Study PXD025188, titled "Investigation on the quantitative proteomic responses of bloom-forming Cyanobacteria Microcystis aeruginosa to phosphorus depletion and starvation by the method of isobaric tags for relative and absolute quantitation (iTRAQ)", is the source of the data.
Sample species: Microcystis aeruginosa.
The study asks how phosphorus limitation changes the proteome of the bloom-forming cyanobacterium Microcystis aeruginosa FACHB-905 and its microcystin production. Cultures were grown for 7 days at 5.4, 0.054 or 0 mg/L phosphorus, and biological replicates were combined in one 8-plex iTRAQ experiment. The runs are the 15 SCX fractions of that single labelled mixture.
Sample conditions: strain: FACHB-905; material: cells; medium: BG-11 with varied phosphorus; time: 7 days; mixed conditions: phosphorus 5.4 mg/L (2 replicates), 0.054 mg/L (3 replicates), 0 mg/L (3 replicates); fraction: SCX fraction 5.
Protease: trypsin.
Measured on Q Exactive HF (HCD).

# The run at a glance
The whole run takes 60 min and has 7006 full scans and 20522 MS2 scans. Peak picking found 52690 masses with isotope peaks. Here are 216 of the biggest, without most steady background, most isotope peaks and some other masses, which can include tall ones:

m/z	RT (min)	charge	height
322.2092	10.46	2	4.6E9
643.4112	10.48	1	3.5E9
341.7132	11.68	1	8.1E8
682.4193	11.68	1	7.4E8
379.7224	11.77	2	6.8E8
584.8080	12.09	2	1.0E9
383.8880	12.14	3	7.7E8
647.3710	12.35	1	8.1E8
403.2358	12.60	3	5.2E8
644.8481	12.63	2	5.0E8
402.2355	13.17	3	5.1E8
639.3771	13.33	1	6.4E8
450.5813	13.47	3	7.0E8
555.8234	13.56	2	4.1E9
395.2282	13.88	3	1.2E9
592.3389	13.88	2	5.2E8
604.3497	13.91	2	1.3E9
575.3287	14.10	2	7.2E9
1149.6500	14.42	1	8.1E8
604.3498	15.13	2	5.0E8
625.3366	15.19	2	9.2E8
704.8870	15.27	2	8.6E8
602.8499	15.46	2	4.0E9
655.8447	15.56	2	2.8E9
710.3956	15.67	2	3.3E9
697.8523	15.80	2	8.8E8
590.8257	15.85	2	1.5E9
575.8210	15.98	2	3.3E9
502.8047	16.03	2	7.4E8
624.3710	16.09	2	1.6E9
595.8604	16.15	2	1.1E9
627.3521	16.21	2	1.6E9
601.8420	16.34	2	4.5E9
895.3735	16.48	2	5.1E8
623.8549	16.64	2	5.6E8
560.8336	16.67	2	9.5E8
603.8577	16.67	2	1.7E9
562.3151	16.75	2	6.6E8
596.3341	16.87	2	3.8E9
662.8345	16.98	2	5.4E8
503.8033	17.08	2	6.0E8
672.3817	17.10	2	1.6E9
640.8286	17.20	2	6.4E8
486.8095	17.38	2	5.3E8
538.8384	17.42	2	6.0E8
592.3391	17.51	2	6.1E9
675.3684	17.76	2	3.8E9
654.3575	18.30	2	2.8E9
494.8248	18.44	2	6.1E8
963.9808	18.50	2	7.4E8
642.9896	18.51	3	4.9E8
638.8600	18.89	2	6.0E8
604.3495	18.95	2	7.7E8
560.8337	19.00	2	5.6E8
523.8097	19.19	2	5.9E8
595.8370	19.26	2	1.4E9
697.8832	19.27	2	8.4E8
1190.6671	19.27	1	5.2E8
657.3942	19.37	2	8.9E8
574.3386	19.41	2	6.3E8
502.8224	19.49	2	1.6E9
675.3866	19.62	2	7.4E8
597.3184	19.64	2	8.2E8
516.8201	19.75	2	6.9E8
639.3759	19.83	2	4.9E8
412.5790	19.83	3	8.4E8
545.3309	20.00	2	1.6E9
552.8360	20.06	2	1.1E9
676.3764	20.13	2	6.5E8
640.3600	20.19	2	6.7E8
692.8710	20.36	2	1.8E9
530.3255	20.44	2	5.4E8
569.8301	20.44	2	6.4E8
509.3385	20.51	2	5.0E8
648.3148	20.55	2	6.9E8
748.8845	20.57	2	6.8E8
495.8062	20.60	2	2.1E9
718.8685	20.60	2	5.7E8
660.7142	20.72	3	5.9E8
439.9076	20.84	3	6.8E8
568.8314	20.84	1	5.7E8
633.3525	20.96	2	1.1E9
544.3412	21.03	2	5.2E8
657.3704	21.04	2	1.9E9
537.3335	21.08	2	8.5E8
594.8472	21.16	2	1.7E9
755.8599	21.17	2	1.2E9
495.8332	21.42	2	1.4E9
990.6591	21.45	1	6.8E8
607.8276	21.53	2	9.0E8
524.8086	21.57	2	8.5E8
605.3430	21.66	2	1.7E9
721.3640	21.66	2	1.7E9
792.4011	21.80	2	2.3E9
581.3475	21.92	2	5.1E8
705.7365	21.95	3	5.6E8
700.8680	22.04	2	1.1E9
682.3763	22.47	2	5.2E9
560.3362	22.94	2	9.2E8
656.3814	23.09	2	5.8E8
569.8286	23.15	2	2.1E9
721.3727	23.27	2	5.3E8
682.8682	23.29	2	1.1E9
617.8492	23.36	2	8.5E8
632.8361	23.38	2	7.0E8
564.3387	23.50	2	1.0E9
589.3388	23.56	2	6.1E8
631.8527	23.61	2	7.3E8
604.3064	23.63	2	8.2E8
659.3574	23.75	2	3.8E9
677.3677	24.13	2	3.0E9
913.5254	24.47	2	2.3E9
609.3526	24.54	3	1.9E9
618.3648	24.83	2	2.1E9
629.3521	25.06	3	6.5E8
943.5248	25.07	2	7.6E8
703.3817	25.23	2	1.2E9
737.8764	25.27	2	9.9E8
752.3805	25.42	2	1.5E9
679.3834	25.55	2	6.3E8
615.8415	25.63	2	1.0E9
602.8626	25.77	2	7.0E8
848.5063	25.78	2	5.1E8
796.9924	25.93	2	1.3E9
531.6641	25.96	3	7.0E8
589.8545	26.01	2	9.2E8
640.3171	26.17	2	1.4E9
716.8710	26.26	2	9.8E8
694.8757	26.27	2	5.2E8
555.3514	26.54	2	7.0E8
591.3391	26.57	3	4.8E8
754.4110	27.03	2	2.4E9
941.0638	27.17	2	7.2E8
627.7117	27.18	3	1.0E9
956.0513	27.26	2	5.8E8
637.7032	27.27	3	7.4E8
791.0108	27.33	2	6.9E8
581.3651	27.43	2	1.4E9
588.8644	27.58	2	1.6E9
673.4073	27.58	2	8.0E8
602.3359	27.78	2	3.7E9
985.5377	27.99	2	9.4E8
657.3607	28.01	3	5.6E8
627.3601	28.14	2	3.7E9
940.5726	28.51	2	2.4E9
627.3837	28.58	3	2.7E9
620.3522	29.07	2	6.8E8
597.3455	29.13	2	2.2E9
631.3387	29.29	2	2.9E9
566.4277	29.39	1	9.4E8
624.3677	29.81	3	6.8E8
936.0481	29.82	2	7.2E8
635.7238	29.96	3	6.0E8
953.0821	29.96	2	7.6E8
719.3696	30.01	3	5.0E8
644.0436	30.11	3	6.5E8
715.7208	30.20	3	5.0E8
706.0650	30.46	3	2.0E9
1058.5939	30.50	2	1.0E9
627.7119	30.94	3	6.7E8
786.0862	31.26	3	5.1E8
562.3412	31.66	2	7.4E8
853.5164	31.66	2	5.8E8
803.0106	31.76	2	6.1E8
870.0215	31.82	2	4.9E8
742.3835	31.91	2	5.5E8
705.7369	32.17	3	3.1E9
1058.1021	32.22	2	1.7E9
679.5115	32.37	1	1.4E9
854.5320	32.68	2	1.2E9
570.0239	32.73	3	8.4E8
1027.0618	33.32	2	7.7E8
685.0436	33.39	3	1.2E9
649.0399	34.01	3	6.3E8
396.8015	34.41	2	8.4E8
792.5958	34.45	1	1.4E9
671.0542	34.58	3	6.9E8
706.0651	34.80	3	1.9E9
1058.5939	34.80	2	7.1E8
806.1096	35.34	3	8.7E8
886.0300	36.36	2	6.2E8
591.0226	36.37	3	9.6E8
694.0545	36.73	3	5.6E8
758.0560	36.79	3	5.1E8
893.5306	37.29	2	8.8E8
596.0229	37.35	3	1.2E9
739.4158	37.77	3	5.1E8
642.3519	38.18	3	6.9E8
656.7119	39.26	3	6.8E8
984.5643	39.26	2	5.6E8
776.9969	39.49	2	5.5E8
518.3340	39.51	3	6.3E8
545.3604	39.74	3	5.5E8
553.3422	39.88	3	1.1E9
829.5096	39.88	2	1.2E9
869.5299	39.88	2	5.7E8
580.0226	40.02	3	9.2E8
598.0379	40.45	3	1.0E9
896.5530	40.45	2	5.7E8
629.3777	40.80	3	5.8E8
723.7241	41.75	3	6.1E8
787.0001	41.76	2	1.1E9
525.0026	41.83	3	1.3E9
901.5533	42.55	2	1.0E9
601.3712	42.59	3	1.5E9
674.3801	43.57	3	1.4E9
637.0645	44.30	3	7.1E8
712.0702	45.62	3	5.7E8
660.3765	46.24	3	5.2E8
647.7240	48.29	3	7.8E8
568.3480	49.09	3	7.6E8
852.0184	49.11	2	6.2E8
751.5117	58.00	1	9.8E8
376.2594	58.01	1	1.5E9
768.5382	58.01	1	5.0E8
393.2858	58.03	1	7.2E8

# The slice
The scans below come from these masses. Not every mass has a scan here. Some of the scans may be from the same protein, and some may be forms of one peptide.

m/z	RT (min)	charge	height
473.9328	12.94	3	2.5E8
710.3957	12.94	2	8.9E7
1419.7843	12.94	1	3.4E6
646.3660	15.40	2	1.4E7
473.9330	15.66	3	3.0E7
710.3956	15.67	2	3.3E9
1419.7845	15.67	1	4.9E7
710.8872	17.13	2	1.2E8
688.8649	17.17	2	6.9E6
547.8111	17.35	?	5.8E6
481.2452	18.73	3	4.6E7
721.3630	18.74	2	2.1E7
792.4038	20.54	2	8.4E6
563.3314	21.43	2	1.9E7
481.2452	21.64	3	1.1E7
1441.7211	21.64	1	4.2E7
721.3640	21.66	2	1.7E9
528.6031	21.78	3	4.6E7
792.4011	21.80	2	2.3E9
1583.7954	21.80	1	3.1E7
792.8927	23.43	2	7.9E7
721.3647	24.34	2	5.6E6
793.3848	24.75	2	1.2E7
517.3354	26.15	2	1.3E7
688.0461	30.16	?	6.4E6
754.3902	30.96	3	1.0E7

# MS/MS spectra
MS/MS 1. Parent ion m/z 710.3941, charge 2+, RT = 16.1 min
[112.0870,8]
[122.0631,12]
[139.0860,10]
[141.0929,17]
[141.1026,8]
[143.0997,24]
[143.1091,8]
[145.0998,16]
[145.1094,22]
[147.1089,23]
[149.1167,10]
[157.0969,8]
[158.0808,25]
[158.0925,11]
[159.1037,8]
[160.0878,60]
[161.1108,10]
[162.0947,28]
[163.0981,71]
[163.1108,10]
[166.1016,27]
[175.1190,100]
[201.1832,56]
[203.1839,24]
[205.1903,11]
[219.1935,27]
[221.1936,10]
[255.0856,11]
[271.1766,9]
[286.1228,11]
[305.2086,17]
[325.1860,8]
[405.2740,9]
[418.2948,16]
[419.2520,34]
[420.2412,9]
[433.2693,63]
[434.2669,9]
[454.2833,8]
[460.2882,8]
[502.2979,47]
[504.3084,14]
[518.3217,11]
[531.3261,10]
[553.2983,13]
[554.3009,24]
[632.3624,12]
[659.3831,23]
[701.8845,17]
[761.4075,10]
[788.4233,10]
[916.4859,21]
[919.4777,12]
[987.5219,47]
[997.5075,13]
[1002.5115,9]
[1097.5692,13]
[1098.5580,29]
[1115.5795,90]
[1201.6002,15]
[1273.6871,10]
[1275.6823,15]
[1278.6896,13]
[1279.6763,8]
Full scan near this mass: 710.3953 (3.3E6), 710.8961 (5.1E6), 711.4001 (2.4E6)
Proposed peptide: (+304.21)-QAQEQATALR
Assignment confidence: 99%
Protein: Gas vesicle protein C (gvpC, B0JPL0)
Annotated peaks: 112.0870 [R-NH3 immonium], 158.0925 [y1-NH3], 175.1190 [y1], 271.1766 [y2-NH3], 405.2740 [a1], 433.2693 [b1], 460.2882 [y4], 504.3084 [b2], 531.3261 [y5], 632.3624 [b3], 659.3831 [y6], 701.8845 [prec-NH3²⁺], 761.4075 [b4], 788.4233 [y7], 916.4859 [y8], 987.5219 [y9]

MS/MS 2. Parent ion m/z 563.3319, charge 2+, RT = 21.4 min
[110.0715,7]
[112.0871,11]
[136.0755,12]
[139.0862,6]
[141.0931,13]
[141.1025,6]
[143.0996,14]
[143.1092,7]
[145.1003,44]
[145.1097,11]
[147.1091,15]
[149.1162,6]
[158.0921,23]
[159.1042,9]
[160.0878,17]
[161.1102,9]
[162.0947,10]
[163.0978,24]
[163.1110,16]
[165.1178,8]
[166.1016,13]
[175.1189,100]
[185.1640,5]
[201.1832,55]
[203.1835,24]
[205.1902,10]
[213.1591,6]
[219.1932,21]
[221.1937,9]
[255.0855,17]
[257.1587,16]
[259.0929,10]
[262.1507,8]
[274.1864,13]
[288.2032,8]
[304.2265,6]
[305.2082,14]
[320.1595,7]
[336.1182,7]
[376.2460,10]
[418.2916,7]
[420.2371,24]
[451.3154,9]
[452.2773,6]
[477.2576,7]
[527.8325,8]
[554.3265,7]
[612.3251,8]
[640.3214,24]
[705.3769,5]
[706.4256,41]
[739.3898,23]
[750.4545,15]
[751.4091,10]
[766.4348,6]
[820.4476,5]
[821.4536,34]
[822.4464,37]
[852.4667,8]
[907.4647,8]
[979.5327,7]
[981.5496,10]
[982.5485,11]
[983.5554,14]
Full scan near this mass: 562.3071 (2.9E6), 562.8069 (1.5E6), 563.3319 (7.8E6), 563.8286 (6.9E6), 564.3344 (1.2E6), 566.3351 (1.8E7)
Proposed peptide: (+304.21)-DGYVLVR
Assignment confidence: 99%
Protein: SsrA-binding protein (smpB, B0JTG1)
Annotated peaks: 112.0871 [R-NH3 immonium], 136.0755 [Y immonium], 158.0921 [y1-NH3], 175.1189 [y1], 257.1587 [y2-NH3], 274.1864 [y2], 320.1595 [internal-GYV], 420.2371 [b1], 477.2576 [b2], 554.3265 [prec-H2O²⁺], 612.3251 [a3], 640.3214 [b3], 706.4256 [y6], 739.3898 [b4], 852.4667 [b5]

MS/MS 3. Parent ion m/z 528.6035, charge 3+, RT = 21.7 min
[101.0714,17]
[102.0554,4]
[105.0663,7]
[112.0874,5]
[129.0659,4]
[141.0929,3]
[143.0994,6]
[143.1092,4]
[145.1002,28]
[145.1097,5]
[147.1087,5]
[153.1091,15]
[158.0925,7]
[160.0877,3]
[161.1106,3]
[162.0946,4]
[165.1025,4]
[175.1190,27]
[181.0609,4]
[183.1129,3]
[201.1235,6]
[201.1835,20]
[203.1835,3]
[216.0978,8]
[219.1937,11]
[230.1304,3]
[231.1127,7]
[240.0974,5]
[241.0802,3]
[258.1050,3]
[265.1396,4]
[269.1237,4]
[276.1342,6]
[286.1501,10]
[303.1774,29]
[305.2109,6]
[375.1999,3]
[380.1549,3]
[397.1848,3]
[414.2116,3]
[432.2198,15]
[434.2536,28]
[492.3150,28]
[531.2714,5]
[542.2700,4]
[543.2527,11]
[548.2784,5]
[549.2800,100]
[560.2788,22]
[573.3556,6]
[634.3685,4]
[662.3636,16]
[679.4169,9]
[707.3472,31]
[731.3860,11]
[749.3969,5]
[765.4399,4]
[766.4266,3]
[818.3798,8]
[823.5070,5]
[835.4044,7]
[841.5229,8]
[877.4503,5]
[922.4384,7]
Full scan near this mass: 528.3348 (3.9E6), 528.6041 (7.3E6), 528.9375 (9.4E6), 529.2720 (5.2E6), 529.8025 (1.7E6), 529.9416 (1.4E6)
Proposed peptide: (+304.21)-EDLSQFQEQR
Assignment confidence: 99%
Protein: Gas vesicle protein C (gvpC, B0JPL0)
Annotated peaks: 101.0714 [Q immonium], 102.0554 [E immonium], 112.0874 [R-NH3 immonium], 158.0925 [y1-NH3], 175.1190 [y1], 183.1129 [internal-LS-H2O], 201.1235 [internal-LS], 216.0978 [internal-SQ], 276.1342 [internal-QF], 286.1501 [y2-NH3], 303.1774 [y2], 305.2109 [tag ion], 414.2116 [y3-H2O], 432.2198 [y3], 434.2536 [b1], 531.2714 [b2-H2O], 542.2700 [y4-H2O], 543.2527 [y4-NH3], 549.2800 [b2], 560.2788 [y4], 634.3685 [a3], 662.3636 [b3], 707.3472 [y5], 731.3860 [b4-H2O], 749.3969 [b4], 818.3798 [y6-NH3], 835.4044 [y6], 877.4503 [b5], 922.4384 [y7]

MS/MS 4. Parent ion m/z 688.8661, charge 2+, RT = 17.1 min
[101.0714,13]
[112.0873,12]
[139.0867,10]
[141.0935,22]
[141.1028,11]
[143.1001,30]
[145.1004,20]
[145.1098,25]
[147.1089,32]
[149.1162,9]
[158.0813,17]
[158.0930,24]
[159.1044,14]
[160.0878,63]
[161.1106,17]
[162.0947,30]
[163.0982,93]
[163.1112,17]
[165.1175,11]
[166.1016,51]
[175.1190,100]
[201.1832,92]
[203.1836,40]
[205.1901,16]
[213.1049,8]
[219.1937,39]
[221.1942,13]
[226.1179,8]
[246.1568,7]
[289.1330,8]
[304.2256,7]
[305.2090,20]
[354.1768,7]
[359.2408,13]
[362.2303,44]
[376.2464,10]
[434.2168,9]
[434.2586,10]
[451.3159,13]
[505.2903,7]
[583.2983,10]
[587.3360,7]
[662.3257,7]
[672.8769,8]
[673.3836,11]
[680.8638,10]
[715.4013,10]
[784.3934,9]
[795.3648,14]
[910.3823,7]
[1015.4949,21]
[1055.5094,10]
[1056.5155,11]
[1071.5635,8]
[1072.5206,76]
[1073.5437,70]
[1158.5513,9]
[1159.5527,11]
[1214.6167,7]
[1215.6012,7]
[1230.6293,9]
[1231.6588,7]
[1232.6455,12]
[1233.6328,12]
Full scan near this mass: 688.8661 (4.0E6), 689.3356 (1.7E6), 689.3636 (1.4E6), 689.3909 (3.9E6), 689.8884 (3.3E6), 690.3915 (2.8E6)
Proposed peptide: (+304.21)-GPQQVEQMR
Assignment confidence: 99%
Protein: Dienelactone hydrolase (MAE_53760, B0JYG0)
Annotated peaks: 101.0714 [Q immonium], 112.0873 [R-NH3 immonium], 158.0930 [y1-NH3], 175.1190 [y1], 289.1330 [y2-NH3], 305.2090 [tag ion], 362.2303 [b1], 434.2168 [y3], 587.3360 [b3], 662.3257 [y5], 715.4013 [b4], 1015.4949 [y8], 1071.5635 [b7]

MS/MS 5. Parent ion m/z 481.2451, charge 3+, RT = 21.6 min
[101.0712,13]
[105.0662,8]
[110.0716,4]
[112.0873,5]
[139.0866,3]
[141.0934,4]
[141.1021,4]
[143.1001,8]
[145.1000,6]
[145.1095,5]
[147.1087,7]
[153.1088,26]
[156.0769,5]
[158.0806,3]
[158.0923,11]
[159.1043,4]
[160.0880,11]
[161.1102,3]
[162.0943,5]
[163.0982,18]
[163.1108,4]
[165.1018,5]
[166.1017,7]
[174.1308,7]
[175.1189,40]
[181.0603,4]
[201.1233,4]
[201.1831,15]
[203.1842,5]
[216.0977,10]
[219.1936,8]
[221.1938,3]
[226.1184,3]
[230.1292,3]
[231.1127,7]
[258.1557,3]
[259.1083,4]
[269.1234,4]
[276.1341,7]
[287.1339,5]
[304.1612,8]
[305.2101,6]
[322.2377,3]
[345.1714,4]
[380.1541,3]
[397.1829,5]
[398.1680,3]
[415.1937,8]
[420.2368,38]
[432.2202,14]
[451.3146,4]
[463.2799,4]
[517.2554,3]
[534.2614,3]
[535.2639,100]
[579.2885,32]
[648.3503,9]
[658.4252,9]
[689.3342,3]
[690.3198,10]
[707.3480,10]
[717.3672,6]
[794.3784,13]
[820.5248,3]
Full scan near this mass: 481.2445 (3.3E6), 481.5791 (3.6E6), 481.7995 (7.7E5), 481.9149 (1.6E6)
Proposed peptide: (+304.21)-DDLSQFQER
Assignment confidence: 99%
Protein: Gas vesicle protein C (gvpC, B0JPL0)
Annotated peaks: 101.0712 [Q immonium], 112.0873 [R-NH3 immonium], 158.0923 [y1-NH3], 175.1189 [y1], 201.1233 [internal-LS], 216.0977 [internal-SQ], 276.1341 [internal-QF], 287.1339 [y2-NH3], 304.1612 [y2], 305.2101 [tag ion], 345.1714 [y5-H2O²⁺], 415.1937 [y3-NH3], 420.2368 [b1], 432.2202 [y3], 517.2554 [b2-H2O], 535.2639 [b2], 579.2885 [y4], 648.3503 [b3], 689.3342 [y5-H2O], 690.3198 [y5-NH3], 707.3480 [y5], 717.3672 [b4-H2O], 794.3784 [y6]

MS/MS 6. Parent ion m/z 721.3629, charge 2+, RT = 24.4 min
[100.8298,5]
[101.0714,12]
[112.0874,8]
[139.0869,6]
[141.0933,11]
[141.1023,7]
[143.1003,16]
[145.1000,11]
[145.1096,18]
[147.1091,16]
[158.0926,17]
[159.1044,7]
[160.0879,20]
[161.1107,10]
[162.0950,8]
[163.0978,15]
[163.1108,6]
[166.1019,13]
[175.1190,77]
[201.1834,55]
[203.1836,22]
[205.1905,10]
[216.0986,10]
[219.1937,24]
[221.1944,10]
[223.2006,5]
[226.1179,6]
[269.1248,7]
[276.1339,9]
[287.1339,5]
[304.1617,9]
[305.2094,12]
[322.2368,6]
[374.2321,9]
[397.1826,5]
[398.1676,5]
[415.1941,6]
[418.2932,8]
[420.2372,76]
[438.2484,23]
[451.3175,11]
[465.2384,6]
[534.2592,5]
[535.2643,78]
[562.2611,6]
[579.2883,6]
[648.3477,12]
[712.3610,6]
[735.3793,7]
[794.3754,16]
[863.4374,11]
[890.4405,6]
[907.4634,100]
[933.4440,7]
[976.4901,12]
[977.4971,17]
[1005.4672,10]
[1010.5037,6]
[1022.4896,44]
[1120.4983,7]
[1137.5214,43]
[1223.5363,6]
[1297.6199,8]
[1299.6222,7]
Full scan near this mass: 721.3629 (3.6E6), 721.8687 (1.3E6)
Same neutral mass as scan 5, in a different charge state, but 3 min later. Shared peaks include scan 5's b1, b2, b3, y1, y2, y4 and y6.
Proposed peptide: (+304.21)-DDLSQFQER
Assignment confidence: 99%
Protein: Gas vesicle protein C (gvpC, B0JPL0)
Annotated peaks: 101.0714 [Q immonium], 112.0874 [R-NH3 immonium], 158.0926 [y1-NH3], 175.1190 [y1], 216.0986 [internal-SQ], 276.1339 [internal-QF], 287.1339 [y2-NH3], 304.1617 [y2], 305.2094 [tag ion], 415.1941 [y3-NH3], 420.2372 [b1], 535.2643 [b2], 562.2611 [y4-NH3], 579.2883 [y4], 648.3477 [b3], 712.3610 [prec-H2O²⁺], 735.3793 [b4], 794.3754 [y6], 863.4374 [b5], 890.4405 [y7-NH3], 907.4634 [y7], 1005.4672 [y8-NH3], 1010.5037 [b6], 1022.4896 [y8]

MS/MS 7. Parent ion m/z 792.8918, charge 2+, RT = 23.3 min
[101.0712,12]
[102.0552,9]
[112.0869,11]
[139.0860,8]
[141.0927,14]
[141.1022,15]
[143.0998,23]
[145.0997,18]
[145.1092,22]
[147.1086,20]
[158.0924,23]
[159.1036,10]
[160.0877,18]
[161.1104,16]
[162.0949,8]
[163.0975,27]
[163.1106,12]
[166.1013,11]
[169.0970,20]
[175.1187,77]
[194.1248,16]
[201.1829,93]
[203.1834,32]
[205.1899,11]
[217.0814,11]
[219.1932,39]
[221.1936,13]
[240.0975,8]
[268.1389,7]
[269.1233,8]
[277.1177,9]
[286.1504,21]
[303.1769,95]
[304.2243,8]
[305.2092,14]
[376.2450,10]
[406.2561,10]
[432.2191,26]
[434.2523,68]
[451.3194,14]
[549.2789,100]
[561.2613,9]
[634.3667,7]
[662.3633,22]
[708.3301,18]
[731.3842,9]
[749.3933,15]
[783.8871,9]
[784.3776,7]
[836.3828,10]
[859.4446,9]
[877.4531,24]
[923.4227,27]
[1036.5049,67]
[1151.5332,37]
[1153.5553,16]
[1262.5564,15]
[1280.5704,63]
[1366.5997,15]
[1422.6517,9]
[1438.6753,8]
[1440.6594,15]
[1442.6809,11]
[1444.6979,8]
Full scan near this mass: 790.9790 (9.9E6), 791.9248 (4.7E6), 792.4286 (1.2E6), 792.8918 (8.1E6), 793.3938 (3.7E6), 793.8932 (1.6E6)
Compared with scan 3, this peptide measures about 0.98 Da heavier. The peaks in common include scan 3's b1, b2, b3, b4, b5, y1, y2 and y3. Shifted by that mass: that scan's y4 to 561.2613, y5 to 708.3301, y6 to 836.3828, y7 to 923.4227.
Proposed peptide: (+304.21)-EDLSQFQ(+0.98)EQR
Assignment confidence: 99%
Protein: Gas vesicle protein C (gvpC, B0JPL0)
Annotated peaks: 101.0712 [Q immonium], 102.0552 [E immonium], 112.0869 [R-NH3 immonium], 158.0924 [y1-NH3], 175.1187 [y1], 277.1177 [internal-FQ(+0.98)], 286.1504 [y2-NH3], 303.1769 [y2], 305.2092 [tag ion], 406.2561 [a1], 432.2191 [y3], 434.2523 [b1], 549.2789 [b2], 561.2613 [y4], 634.3667 [a3], 662.3633 [b3], 708.3301 [y5], 731.3842 [b4-H2O], 749.3933 [b4], 783.8871 [prec-H2O²⁺], 784.3776 [prec-NH3²⁺], 836.3828 [y6], 859.4446 [b5-H2O], 877.4531 [b5], 923.4227 [y7], 1036.5049 [y8], 1151.5332 [y9], 1153.5553 [b7]

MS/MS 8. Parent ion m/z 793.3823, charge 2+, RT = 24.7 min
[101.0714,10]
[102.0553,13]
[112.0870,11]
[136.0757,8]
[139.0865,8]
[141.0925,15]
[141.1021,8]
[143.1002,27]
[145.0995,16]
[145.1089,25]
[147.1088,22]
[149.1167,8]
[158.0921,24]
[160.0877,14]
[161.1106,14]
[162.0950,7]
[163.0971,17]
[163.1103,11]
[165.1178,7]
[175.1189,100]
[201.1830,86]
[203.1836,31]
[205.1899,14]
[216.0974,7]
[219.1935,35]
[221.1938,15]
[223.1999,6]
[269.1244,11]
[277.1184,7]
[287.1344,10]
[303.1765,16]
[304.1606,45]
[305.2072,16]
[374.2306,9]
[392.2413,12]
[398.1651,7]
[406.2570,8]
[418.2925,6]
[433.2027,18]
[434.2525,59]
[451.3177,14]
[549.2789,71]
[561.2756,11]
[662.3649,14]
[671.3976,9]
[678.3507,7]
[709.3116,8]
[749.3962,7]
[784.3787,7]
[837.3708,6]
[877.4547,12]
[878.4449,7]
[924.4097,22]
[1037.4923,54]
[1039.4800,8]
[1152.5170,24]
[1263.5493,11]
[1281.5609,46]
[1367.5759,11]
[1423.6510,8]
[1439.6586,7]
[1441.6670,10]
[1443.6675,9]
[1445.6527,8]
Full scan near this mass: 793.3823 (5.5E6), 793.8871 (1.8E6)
Relative to scan 7, the neutral mass is about 0.98 Da heavier. The peaks in common include that scan's b1, b2, b3, b4, b5 and y1. Shifted by that mass: that scan's y2 to 304.1606, y3 to 433.2027, y5 to 709.3116, y6 to 837.3708, y7 to 924.4097.
Proposed peptide: (+304.21)-EDLSQFQ(+0.98)EQ(+0.98)R
Assignment confidence: 95%
Protein: Gas vesicle protein C (gvpC, B0JPL0)
Annotated peaks: 101.0714 [Q immonium], 102.0553 [E immonium], 112.0870 [R-NH3 immonium], 158.0921 [y1-NH3], 175.1189 [y1], 216.0974 [internal-SQ], 277.1184 [internal-FQ(+0.98)], 287.1344 [y2-NH3], 304.1606 [y2], 406.2570 [a1], 433.2027 [y3], 434.2525 [b1], 549.2789 [b2], 662.3649 [b3], 709.3116 [y5], 749.3962 [b4], 784.3787 [prec-H2O²⁺], 837.3708 [y6], 877.4547 [b5], 924.4097 [y7], 1037.4923 [y8], 1152.5170 [y9]

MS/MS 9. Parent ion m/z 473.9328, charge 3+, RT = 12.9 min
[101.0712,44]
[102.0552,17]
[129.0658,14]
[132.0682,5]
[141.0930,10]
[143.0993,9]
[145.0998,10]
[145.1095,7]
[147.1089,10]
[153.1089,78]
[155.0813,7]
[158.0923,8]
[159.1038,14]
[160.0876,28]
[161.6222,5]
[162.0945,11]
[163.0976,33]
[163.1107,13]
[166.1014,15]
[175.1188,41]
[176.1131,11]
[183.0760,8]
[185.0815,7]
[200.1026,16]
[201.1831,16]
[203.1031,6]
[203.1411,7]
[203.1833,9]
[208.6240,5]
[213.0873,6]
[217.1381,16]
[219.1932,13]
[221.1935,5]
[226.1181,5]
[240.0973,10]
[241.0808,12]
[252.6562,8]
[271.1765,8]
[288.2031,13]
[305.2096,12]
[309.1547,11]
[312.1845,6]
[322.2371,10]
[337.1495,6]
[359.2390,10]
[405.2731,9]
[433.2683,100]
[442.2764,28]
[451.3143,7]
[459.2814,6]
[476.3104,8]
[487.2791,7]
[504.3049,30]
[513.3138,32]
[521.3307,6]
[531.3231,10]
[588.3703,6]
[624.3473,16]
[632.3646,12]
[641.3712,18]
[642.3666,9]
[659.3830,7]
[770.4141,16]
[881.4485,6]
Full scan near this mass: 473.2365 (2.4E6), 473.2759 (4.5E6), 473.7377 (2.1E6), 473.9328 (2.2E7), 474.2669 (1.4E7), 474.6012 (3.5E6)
The same neutral mass as scan 1, at another charge, but 3 min earlier. Shared peaks include scan 1's b1, b2, b3, y1, y5 and y6.
Proposed peptide: (+304.21)-QAQEQATALR
Assignment confidence: 99%
Protein: Gas vesicle protein C (gvpC, B0JPL0)
Annotated peaks: 101.0712 [Q immonium], 102.0552 [E immonium], 158.0923 [y1-NH3], 175.1188 [y1], 271.1765 [y2-NH3], 288.2031 [y2], 305.2096 [tag ion], 359.2390 [y3], 405.2731 [a1], 433.2683 [b1], 442.2764 [y4-H2O], 476.3104 [a2], 487.2791 [b2-NH3], 504.3049 [b2], 513.3138 [y5-H2O], 531.3231 [y5], 632.3646 [b3], 641.3712 [y6-H2O], 659.3830 [y6], 770.4141 [y7-H2O]

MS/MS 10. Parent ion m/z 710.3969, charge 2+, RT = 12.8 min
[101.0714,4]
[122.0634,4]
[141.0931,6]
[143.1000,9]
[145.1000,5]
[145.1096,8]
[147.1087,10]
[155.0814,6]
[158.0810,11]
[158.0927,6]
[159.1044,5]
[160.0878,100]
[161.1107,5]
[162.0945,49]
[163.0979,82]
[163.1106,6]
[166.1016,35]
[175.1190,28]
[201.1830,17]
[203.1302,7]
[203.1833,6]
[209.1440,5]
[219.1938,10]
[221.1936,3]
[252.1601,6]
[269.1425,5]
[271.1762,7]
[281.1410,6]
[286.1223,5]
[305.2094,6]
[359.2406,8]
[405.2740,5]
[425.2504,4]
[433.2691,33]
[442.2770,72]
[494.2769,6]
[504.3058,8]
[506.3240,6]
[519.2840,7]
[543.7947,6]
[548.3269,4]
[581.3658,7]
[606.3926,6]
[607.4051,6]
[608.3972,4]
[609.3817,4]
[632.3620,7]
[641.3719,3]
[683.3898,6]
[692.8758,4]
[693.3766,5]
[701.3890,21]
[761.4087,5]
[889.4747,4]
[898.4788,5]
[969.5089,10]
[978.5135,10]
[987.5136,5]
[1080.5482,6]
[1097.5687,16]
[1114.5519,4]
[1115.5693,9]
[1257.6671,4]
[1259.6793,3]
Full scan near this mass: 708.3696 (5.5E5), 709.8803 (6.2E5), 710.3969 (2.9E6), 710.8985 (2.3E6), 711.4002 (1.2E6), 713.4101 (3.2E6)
The same neutral mass as scan 9, at another charge and at about the same time. Recurring here: scan 9's b1, b2, b3, y1 and y3.
Proposed peptide: (+304.21)-QAQEQATALR
Assignment confidence: 99%
Protein: Gas vesicle protein C (gvpC, B0JPL0)
Annotated peaks: 101.0714 [Q immonium], 158.0927 [y1-NH3], 175.1190 [y1], 271.1762 [y2-NH3], 305.2094 [tag ion], 359.2406 [y3], 405.2740 [a1], 433.2691 [b1], 442.2770 [y4-H2O], 504.3058 [b2], 632.3620 [b3], 641.3719 [y6-H2O], 701.3890 [prec-H2O²⁺], 761.4087 [b4], 889.4747 [b5], 898.4788 [y8-H2O], 969.5089 [y9-H2O], 987.5136 [y9], 1115.5693 [b8-NH3]

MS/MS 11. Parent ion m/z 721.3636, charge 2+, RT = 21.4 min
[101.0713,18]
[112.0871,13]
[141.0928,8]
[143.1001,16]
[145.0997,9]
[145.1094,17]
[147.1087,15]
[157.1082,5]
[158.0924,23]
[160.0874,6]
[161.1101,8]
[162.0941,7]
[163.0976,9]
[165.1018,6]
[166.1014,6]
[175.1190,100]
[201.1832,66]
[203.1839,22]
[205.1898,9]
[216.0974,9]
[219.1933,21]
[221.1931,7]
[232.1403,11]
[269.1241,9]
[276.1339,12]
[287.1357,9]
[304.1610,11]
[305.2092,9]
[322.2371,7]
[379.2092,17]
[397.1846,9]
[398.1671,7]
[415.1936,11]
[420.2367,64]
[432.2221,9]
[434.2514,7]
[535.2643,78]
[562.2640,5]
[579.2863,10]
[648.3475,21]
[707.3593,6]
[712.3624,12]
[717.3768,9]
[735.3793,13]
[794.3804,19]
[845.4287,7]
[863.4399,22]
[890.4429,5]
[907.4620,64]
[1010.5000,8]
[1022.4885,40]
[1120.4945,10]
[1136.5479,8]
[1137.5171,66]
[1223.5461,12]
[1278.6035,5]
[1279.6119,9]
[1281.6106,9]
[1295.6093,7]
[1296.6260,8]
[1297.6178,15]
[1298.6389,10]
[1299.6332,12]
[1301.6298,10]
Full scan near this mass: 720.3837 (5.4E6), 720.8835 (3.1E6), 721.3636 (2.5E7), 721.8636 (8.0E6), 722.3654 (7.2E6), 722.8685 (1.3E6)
Same neutral mass as scan 5, at another charge and at about the same time. Recurring here: scan 5's b1, b2, b3, y1, y2, y3, y4 and y6.
Proposed peptide: (+304.21)-DDLSQFQER
Assignment confidence: 99%
Protein: Gas vesicle protein C (gvpC, B0JPL0)
Annotated peaks: 101.0713 [Q immonium], 112.0871 [R-NH3 immonium], 157.1082 [y1-H2O], 158.0924 [y1-NH3], 175.1190 [y1], 216.0974 [internal-SQ], 276.1339 [internal-QF], 287.1357 [y2-NH3], 304.1610 [y2], 415.1936 [y3-NH3], 420.2367 [b1], 432.2221 [y3], 535.2643 [b2], 562.2640 [y4-NH3], 579.2863 [y4], 648.3475 [b3], 712.3624 [prec-H2O²⁺], 717.3768 [b4-H2O], 735.3793 [b4], 794.3804 [y6], 845.4287 [b5-H2O], 863.4399 [b5], 890.4429 [y7-NH3], 907.4620 [y7], 1010.5000 [b6], 1022.4885 [y8]

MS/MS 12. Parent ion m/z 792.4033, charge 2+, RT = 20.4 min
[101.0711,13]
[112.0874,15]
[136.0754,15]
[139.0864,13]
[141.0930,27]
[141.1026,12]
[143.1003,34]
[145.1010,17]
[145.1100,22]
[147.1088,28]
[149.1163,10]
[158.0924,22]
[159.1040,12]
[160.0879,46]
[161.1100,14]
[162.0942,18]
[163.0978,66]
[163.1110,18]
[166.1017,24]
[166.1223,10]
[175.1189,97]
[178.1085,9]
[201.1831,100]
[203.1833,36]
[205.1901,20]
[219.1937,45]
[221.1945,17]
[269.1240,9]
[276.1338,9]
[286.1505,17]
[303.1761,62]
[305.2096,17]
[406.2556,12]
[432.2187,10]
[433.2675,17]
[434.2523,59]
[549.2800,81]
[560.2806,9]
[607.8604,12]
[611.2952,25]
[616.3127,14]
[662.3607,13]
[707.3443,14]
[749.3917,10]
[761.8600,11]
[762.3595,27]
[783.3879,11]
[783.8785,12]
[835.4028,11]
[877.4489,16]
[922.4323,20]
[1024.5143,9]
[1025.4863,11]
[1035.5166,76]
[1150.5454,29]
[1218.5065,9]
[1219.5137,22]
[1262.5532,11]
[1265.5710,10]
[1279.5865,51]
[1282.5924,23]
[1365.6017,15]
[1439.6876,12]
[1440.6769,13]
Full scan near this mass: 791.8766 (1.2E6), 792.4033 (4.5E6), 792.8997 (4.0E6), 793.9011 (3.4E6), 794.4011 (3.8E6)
The same neutral mass as scan 3, in a different charge state. The peaks in common include scan 3's b5, y1, y2, y3, y4, y5, y6 and y7.
Proposed peptide: (+304.21)-EDLSQFQEQR
Assignment confidence: 99%
Protein: Gas vesicle protein C (gvpC, B0JPL0)
Annotated peaks: 101.0711 [Q immonium], 112.0874 [R-NH3 immonium], 158.0924 [y1-NH3], 175.1189 [y1], 286.1505 [y2-NH3], 303.1761 [y2], 305.2096 [tag ion], 406.2556 [a1], 432.2187 [y3], 434.2523 [b1], 549.2800 [b2], 560.2806 [y4], 662.3607 [b3], 707.3443 [y5], 749.3917 [b4], 783.3879 [prec-H2O²⁺], 783.8785 [prec-NH3²⁺], 835.4028 [y6], 877.4489 [b5], 922.4323 [y7], 1024.5143 [b6], 1035.5166 [y8], 1150.5454 [y9]

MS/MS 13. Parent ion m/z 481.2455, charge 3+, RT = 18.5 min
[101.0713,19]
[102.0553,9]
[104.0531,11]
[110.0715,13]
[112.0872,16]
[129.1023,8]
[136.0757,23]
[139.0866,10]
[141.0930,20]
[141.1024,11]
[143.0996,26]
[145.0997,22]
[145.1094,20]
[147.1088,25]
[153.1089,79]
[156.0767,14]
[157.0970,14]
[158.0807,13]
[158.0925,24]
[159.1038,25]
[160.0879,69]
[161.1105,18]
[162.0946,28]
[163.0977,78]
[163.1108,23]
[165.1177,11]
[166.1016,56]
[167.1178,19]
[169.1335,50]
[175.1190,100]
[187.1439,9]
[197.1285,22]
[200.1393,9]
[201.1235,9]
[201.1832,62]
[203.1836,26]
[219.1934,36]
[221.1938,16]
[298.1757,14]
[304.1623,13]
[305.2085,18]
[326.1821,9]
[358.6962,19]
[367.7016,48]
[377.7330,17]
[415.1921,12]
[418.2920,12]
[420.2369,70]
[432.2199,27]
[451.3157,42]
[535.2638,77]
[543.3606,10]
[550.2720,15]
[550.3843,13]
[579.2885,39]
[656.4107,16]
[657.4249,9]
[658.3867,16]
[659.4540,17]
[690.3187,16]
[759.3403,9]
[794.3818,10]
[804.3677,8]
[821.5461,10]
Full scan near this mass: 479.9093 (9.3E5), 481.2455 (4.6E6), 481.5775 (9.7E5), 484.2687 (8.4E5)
Same precursor as scan 5, but 3 min earlier. Shared peaks include scan 5's b1, b2, y1, y2, y3, y4 and y6.
Proposed peptide: (+304.21)-DDLSQFQER
Assignment confidence: 99%
Protein: Gas vesicle protein C (gvpC, B0JPL0)
Annotated peaks: 101.0713 [Q immonium], 102.0553 [E immonium], 112.0872 [R-NH3 immonium], 158.0925 [y1-NH3], 175.1190 [y1], 304.1623 [y2], 415.1921 [y3-NH3], 420.2369 [b1], 432.2199 [y3], 535.2638 [b2], 579.2885 [y4], 690.3187 [y5-NH3], 794.3818 [y6]

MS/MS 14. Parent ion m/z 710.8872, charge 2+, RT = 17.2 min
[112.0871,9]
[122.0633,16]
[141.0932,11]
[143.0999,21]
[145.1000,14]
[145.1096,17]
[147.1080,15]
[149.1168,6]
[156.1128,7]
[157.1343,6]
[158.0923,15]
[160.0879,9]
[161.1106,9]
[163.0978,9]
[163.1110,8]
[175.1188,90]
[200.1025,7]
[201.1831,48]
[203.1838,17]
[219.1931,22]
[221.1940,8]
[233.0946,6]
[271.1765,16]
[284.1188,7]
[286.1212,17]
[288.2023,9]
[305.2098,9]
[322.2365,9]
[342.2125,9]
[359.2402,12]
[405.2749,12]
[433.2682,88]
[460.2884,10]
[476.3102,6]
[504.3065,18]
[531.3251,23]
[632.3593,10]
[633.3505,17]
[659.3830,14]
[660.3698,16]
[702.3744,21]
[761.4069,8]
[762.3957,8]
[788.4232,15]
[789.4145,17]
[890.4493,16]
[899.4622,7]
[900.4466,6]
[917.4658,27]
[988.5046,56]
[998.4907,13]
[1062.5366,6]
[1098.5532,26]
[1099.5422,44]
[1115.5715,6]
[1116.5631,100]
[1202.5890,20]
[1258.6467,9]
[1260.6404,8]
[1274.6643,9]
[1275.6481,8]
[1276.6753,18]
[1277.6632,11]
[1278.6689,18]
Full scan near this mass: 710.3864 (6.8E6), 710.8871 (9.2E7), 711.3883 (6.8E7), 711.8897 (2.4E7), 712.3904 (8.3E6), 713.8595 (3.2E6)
Relative to scan 10, the neutral mass is about 0.98 Da heavier. Recurring here: scan 10's b1, b2, y1 and y3. Moved by the same mass: that scan's b3 to 633.3505, b4 to 762.3957, b5 to 890.4493, y9 to 988.5046.
Proposed peptide: (+304.21)-QAQ(+0.98)EQATALR
Assignment confidence: 70%
Could also be: (+304.21)-QAQEQ(+0.98)ATALR, 30%
Protein: Gas vesicle protein C (gvpC, B0JPL0)
Annotated peaks (top candidate): 112.0871 [R-NH3 immonium], 158.0923 [y1-NH3], 175.1188 [y1], 200.1025 [internal-QA], 271.1765 [y2-NH3], 288.2023 [y2], 305.2098 [tag ion], 342.2125 [y3-NH3], 359.2402 [y3], 405.2749 [a1], 433.2682 [b1], 460.2884 [y4], 476.3102 [a2], 504.3065 [b2], 531.3251 [y5], 633.3505 [b3], 659.3830 [y6], 702.3744 [prec-NH3²⁺], 762.3957 [b4], 788.4232 [y7], 890.4493 [b5], 899.4622 [y8-H2O], 900.4466 [y8-NH3], 917.4658 [y8], 988.5046 [y9], 1062.5366 [b7], 1115.5715 [b8-H2O]

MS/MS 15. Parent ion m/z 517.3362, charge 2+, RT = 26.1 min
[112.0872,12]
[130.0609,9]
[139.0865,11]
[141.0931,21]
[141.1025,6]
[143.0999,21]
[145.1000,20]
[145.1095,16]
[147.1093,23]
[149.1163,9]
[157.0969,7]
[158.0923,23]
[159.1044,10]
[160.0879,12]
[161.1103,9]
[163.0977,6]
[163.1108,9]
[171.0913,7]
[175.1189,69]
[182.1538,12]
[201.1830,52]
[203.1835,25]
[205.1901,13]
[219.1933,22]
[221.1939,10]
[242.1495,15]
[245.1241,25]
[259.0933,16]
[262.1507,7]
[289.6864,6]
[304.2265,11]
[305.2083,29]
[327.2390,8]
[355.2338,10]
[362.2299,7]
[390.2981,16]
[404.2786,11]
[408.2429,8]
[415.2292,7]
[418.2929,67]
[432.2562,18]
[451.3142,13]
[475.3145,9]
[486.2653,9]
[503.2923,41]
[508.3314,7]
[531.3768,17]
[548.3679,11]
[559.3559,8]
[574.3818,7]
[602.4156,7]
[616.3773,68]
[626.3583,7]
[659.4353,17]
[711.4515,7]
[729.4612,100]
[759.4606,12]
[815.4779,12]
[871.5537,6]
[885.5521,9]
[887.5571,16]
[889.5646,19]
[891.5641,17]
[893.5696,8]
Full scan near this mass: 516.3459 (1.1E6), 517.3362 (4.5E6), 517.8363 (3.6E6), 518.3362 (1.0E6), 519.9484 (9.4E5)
Proposed peptide: (+304.21)-IIAGLSR
Assignment confidence: 50%
Could also be: (+304.21)-LLAGLSR, 50%
Protein: Dienelactone hydrolase (MAE_53760, B0JYG0)
Annotated peaks (top candidate): 112.0872 [R-NH3 immonium], 158.0923 [y1-NH3], 175.1189 [y1], 242.1495 [internal-IAG], 245.1241 [y2-NH3], 262.1507 [y2], 355.2338 [internal-IAGL], 390.2981 [a1], 415.2292 [y4-NH3], 418.2929 [b1], 432.2562 [y4], 486.2653 [y5-NH3], 503.2923 [y5], 508.3314 [prec-H2O²⁺], 531.3768 [b2], 602.4156 [b3], 616.3773 [y6], 659.4353 [b4]

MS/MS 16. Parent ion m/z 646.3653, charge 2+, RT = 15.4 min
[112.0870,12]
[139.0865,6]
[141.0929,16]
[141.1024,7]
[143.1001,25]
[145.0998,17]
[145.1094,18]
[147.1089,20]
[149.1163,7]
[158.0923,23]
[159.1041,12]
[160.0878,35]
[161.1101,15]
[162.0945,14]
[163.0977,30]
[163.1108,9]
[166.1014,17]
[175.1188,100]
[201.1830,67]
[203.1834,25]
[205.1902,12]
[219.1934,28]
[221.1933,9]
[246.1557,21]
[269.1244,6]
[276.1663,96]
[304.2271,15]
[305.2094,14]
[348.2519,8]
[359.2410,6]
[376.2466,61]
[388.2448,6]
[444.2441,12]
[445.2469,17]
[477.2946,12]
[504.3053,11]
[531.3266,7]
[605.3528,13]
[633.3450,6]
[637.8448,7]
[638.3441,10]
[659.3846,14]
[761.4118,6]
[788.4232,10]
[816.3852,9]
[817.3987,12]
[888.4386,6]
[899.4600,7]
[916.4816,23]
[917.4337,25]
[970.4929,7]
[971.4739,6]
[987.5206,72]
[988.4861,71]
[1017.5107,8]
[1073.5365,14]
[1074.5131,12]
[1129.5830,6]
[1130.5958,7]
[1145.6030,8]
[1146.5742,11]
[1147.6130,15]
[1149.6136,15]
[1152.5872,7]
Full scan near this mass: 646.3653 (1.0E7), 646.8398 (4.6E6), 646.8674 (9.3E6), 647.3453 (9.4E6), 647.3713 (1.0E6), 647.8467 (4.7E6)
Compared with scan 1, this peptide measures about 128.06 Da lighter. The peaks in common include scan 1's y1, y5, y6, y7 and y8. Shifted by that mass: that scan's b2 to 376.2466 (b1 here), b3 to 504.3053 (b2 here), b4 to 633.3450 (b3 here).
Proposed peptide: (+304.21)-AQEQATALR
Assignment confidence: 99%
Protein: Gas vesicle protein C (gvpC, B0JPL0)
Annotated peaks: 112.0870 [R-NH3 immonium], 158.0923 [y1-NH3], 175.1188 [y1], 305.2094 [tag ion], 348.2519 [a1], 359.2410 [y3], 376.2466 [b1], 504.3053 [b2], 531.3266 [y5], 605.3528 [a3], 633.3450 [b3], 637.8448 [prec-NH3²⁺], 638.3441 [prec-NH3²⁺ 13C], 659.3846 [y6], 761.4118 [b4], 788.4232 [y7], 899.4600 [y8-NH3], 916.4816 [y8], 987.5206 [b7-NH3]

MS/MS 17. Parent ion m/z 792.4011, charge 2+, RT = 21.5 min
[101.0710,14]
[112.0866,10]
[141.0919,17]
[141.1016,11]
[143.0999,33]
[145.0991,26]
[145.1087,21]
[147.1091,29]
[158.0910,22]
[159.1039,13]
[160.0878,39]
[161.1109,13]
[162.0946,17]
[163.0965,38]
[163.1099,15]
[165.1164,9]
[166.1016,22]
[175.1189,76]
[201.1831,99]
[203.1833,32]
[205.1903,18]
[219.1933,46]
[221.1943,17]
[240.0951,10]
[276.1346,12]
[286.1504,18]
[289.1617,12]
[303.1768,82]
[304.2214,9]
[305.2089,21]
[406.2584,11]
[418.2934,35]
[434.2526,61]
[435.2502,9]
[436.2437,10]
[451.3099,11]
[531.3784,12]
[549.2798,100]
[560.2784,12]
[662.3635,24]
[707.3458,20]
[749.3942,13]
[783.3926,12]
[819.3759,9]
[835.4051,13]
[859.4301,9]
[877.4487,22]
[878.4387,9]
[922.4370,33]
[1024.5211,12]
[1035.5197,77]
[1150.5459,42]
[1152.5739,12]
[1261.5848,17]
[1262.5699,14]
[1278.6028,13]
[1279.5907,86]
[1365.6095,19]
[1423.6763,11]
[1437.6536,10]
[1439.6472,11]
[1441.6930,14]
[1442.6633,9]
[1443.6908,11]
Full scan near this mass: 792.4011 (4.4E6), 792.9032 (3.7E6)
Same neutral mass as scan 3, in a different charge state and at about the same time. Shared peaks include scan 3's b4, b5, y1, y2, y4, y5, y6 and y7.
Proposed peptide: (+304.21)-EDLSQFQEQR
Assignment confidence: 99%
Protein: Gas vesicle protein C (gvpC, B0JPL0)
Annotated peaks: 101.0710 [Q immonium], 112.0866 [R-NH3 immonium], 158.0910 [y1-NH3], 175.1189 [y1], 276.1346 [internal-QF], 286.1504 [y2-NH3], 303.1768 [y2], 406.2584 [a1], 434.2526 [b1], 549.2798 [b2], 560.2784 [y4], 662.3635 [b3], 707.3458 [y5], 749.3942 [b4], 783.3926 [prec-H2O²⁺], 835.4051 [y6], 877.4487 [b5], 922.4370 [y7], 1024.5211 [b6], 1035.5197 [y8], 1150.5459 [y9], 1152.5739 [b7]

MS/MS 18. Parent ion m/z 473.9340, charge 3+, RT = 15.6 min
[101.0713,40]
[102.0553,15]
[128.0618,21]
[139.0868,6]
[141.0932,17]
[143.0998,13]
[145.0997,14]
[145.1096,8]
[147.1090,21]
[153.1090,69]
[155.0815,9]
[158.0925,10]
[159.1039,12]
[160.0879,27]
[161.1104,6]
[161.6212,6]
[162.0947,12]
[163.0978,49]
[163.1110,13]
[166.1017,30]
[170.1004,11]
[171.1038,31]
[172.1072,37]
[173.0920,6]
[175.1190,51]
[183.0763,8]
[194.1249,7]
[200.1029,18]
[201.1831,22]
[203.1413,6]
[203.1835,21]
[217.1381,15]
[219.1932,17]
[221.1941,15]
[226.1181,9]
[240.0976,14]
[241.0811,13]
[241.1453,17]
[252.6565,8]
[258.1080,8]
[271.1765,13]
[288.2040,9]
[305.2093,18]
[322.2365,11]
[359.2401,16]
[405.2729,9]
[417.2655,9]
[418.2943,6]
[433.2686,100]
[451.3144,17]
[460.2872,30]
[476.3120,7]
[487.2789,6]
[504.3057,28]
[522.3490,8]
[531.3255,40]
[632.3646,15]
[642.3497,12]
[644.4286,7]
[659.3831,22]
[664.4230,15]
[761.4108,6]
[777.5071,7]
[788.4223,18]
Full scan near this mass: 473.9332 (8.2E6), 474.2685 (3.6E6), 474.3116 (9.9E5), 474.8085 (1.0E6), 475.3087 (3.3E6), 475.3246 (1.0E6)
The same neutral mass as scan 10, in a different charge state, but 3 min later. The peaks in common include that scan's b1, b2, b3, b4, y1 and y3.
Proposed peptide: (+304.21)-QAQEQATALR
Assignment confidence: 99%
Protein: Gas vesicle protein C (gvpC, B0JPL0)
Annotated peaks: 101.0713 [Q immonium], 102.0553 [E immonium], 158.0925 [y1-NH3], 175.1190 [y1], 271.1765 [y2-NH3], 288.2040 [y2], 359.2401 [y3], 405.2729 [a1], 433.2686 [b1], 460.2872 [y4], 476.3120 [a2], 487.2789 [b2-NH3], 504.3057 [b2], 531.3255 [y5], 632.3646 [b3], 642.3497 [y6-NH3], 659.3831 [y6], 761.4108 [b4], 788.4223 [y7]

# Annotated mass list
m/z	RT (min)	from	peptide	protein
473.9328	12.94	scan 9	(+304.21)-QAQEQATALR	gvpC
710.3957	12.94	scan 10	(+304.21)-QAQEQATALR	gvpC
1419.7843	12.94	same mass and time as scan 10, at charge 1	(+304.21)-QAQEQATALR	gvpC
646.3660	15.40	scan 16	(+304.21)-AQEQATALR	gvpC
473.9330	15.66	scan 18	(+304.21)-QAQEQATALR	gvpC
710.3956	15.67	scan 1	(+304.21)-QAQEQATALR	gvpC
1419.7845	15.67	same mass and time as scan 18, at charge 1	(+304.21)-QAQEQATALR	gvpC
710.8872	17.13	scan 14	(+304.21)-QAQ(+0.98)EQATALR (site uncertain)	gvpC
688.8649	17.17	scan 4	(+304.21)-GPQQVEQMR	Dienelactone hydrolase (B0JYG0)
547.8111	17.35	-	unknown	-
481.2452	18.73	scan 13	(+304.21)-DDLSQFQER	gvpC
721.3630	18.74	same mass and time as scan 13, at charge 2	(+304.21)-DDLSQFQER	gvpC
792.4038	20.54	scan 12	(+304.21)-EDLSQFQEQR	gvpC
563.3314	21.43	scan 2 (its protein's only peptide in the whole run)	(+304.21)-DGYVLVR	smpB (rests on one peptide)
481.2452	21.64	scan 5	(+304.21)-DDLSQFQER	gvpC
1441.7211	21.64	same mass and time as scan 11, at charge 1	(+304.21)-DDLSQFQER	gvpC
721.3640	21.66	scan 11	(+304.21)-DDLSQFQER	gvpC
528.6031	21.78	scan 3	(+304.21)-EDLSQFQEQR	gvpC
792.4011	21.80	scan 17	(+304.21)-EDLSQFQEQR	gvpC
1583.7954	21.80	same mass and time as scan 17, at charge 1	(+304.21)-EDLSQFQEQR	gvpC
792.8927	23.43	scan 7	(+304.21)-EDLSQFQ(+0.98)EQR	gvpC
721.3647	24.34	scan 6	(+304.21)-DDLSQFQER	gvpC
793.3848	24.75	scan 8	(+304.21)-EDLSQFQ(+0.98)EQ(+0.98)R	gvpC
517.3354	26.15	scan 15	(+304.21)-IIAGLSR (I or L uncertain)	Dienelactone hydrolase (B0JYG0)
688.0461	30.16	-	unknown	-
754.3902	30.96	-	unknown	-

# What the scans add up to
- Scans 1, 3, 5, 6, 7, 8, 9, 10, 11, 12, 13, 14, 16, 17 and 18: 4 peptides of Gas vesicle protein C (gvpC, B0JPL0). These scans cover residues 40-49, 112-121 and 178-186 of its 212 residues.
- Scans 4 and 15: 2 peptides of Dienelactone hydrolase (MAE_53760, B0JYG0). These scans cover residues 55-63 and 136-142 of its 401 residues.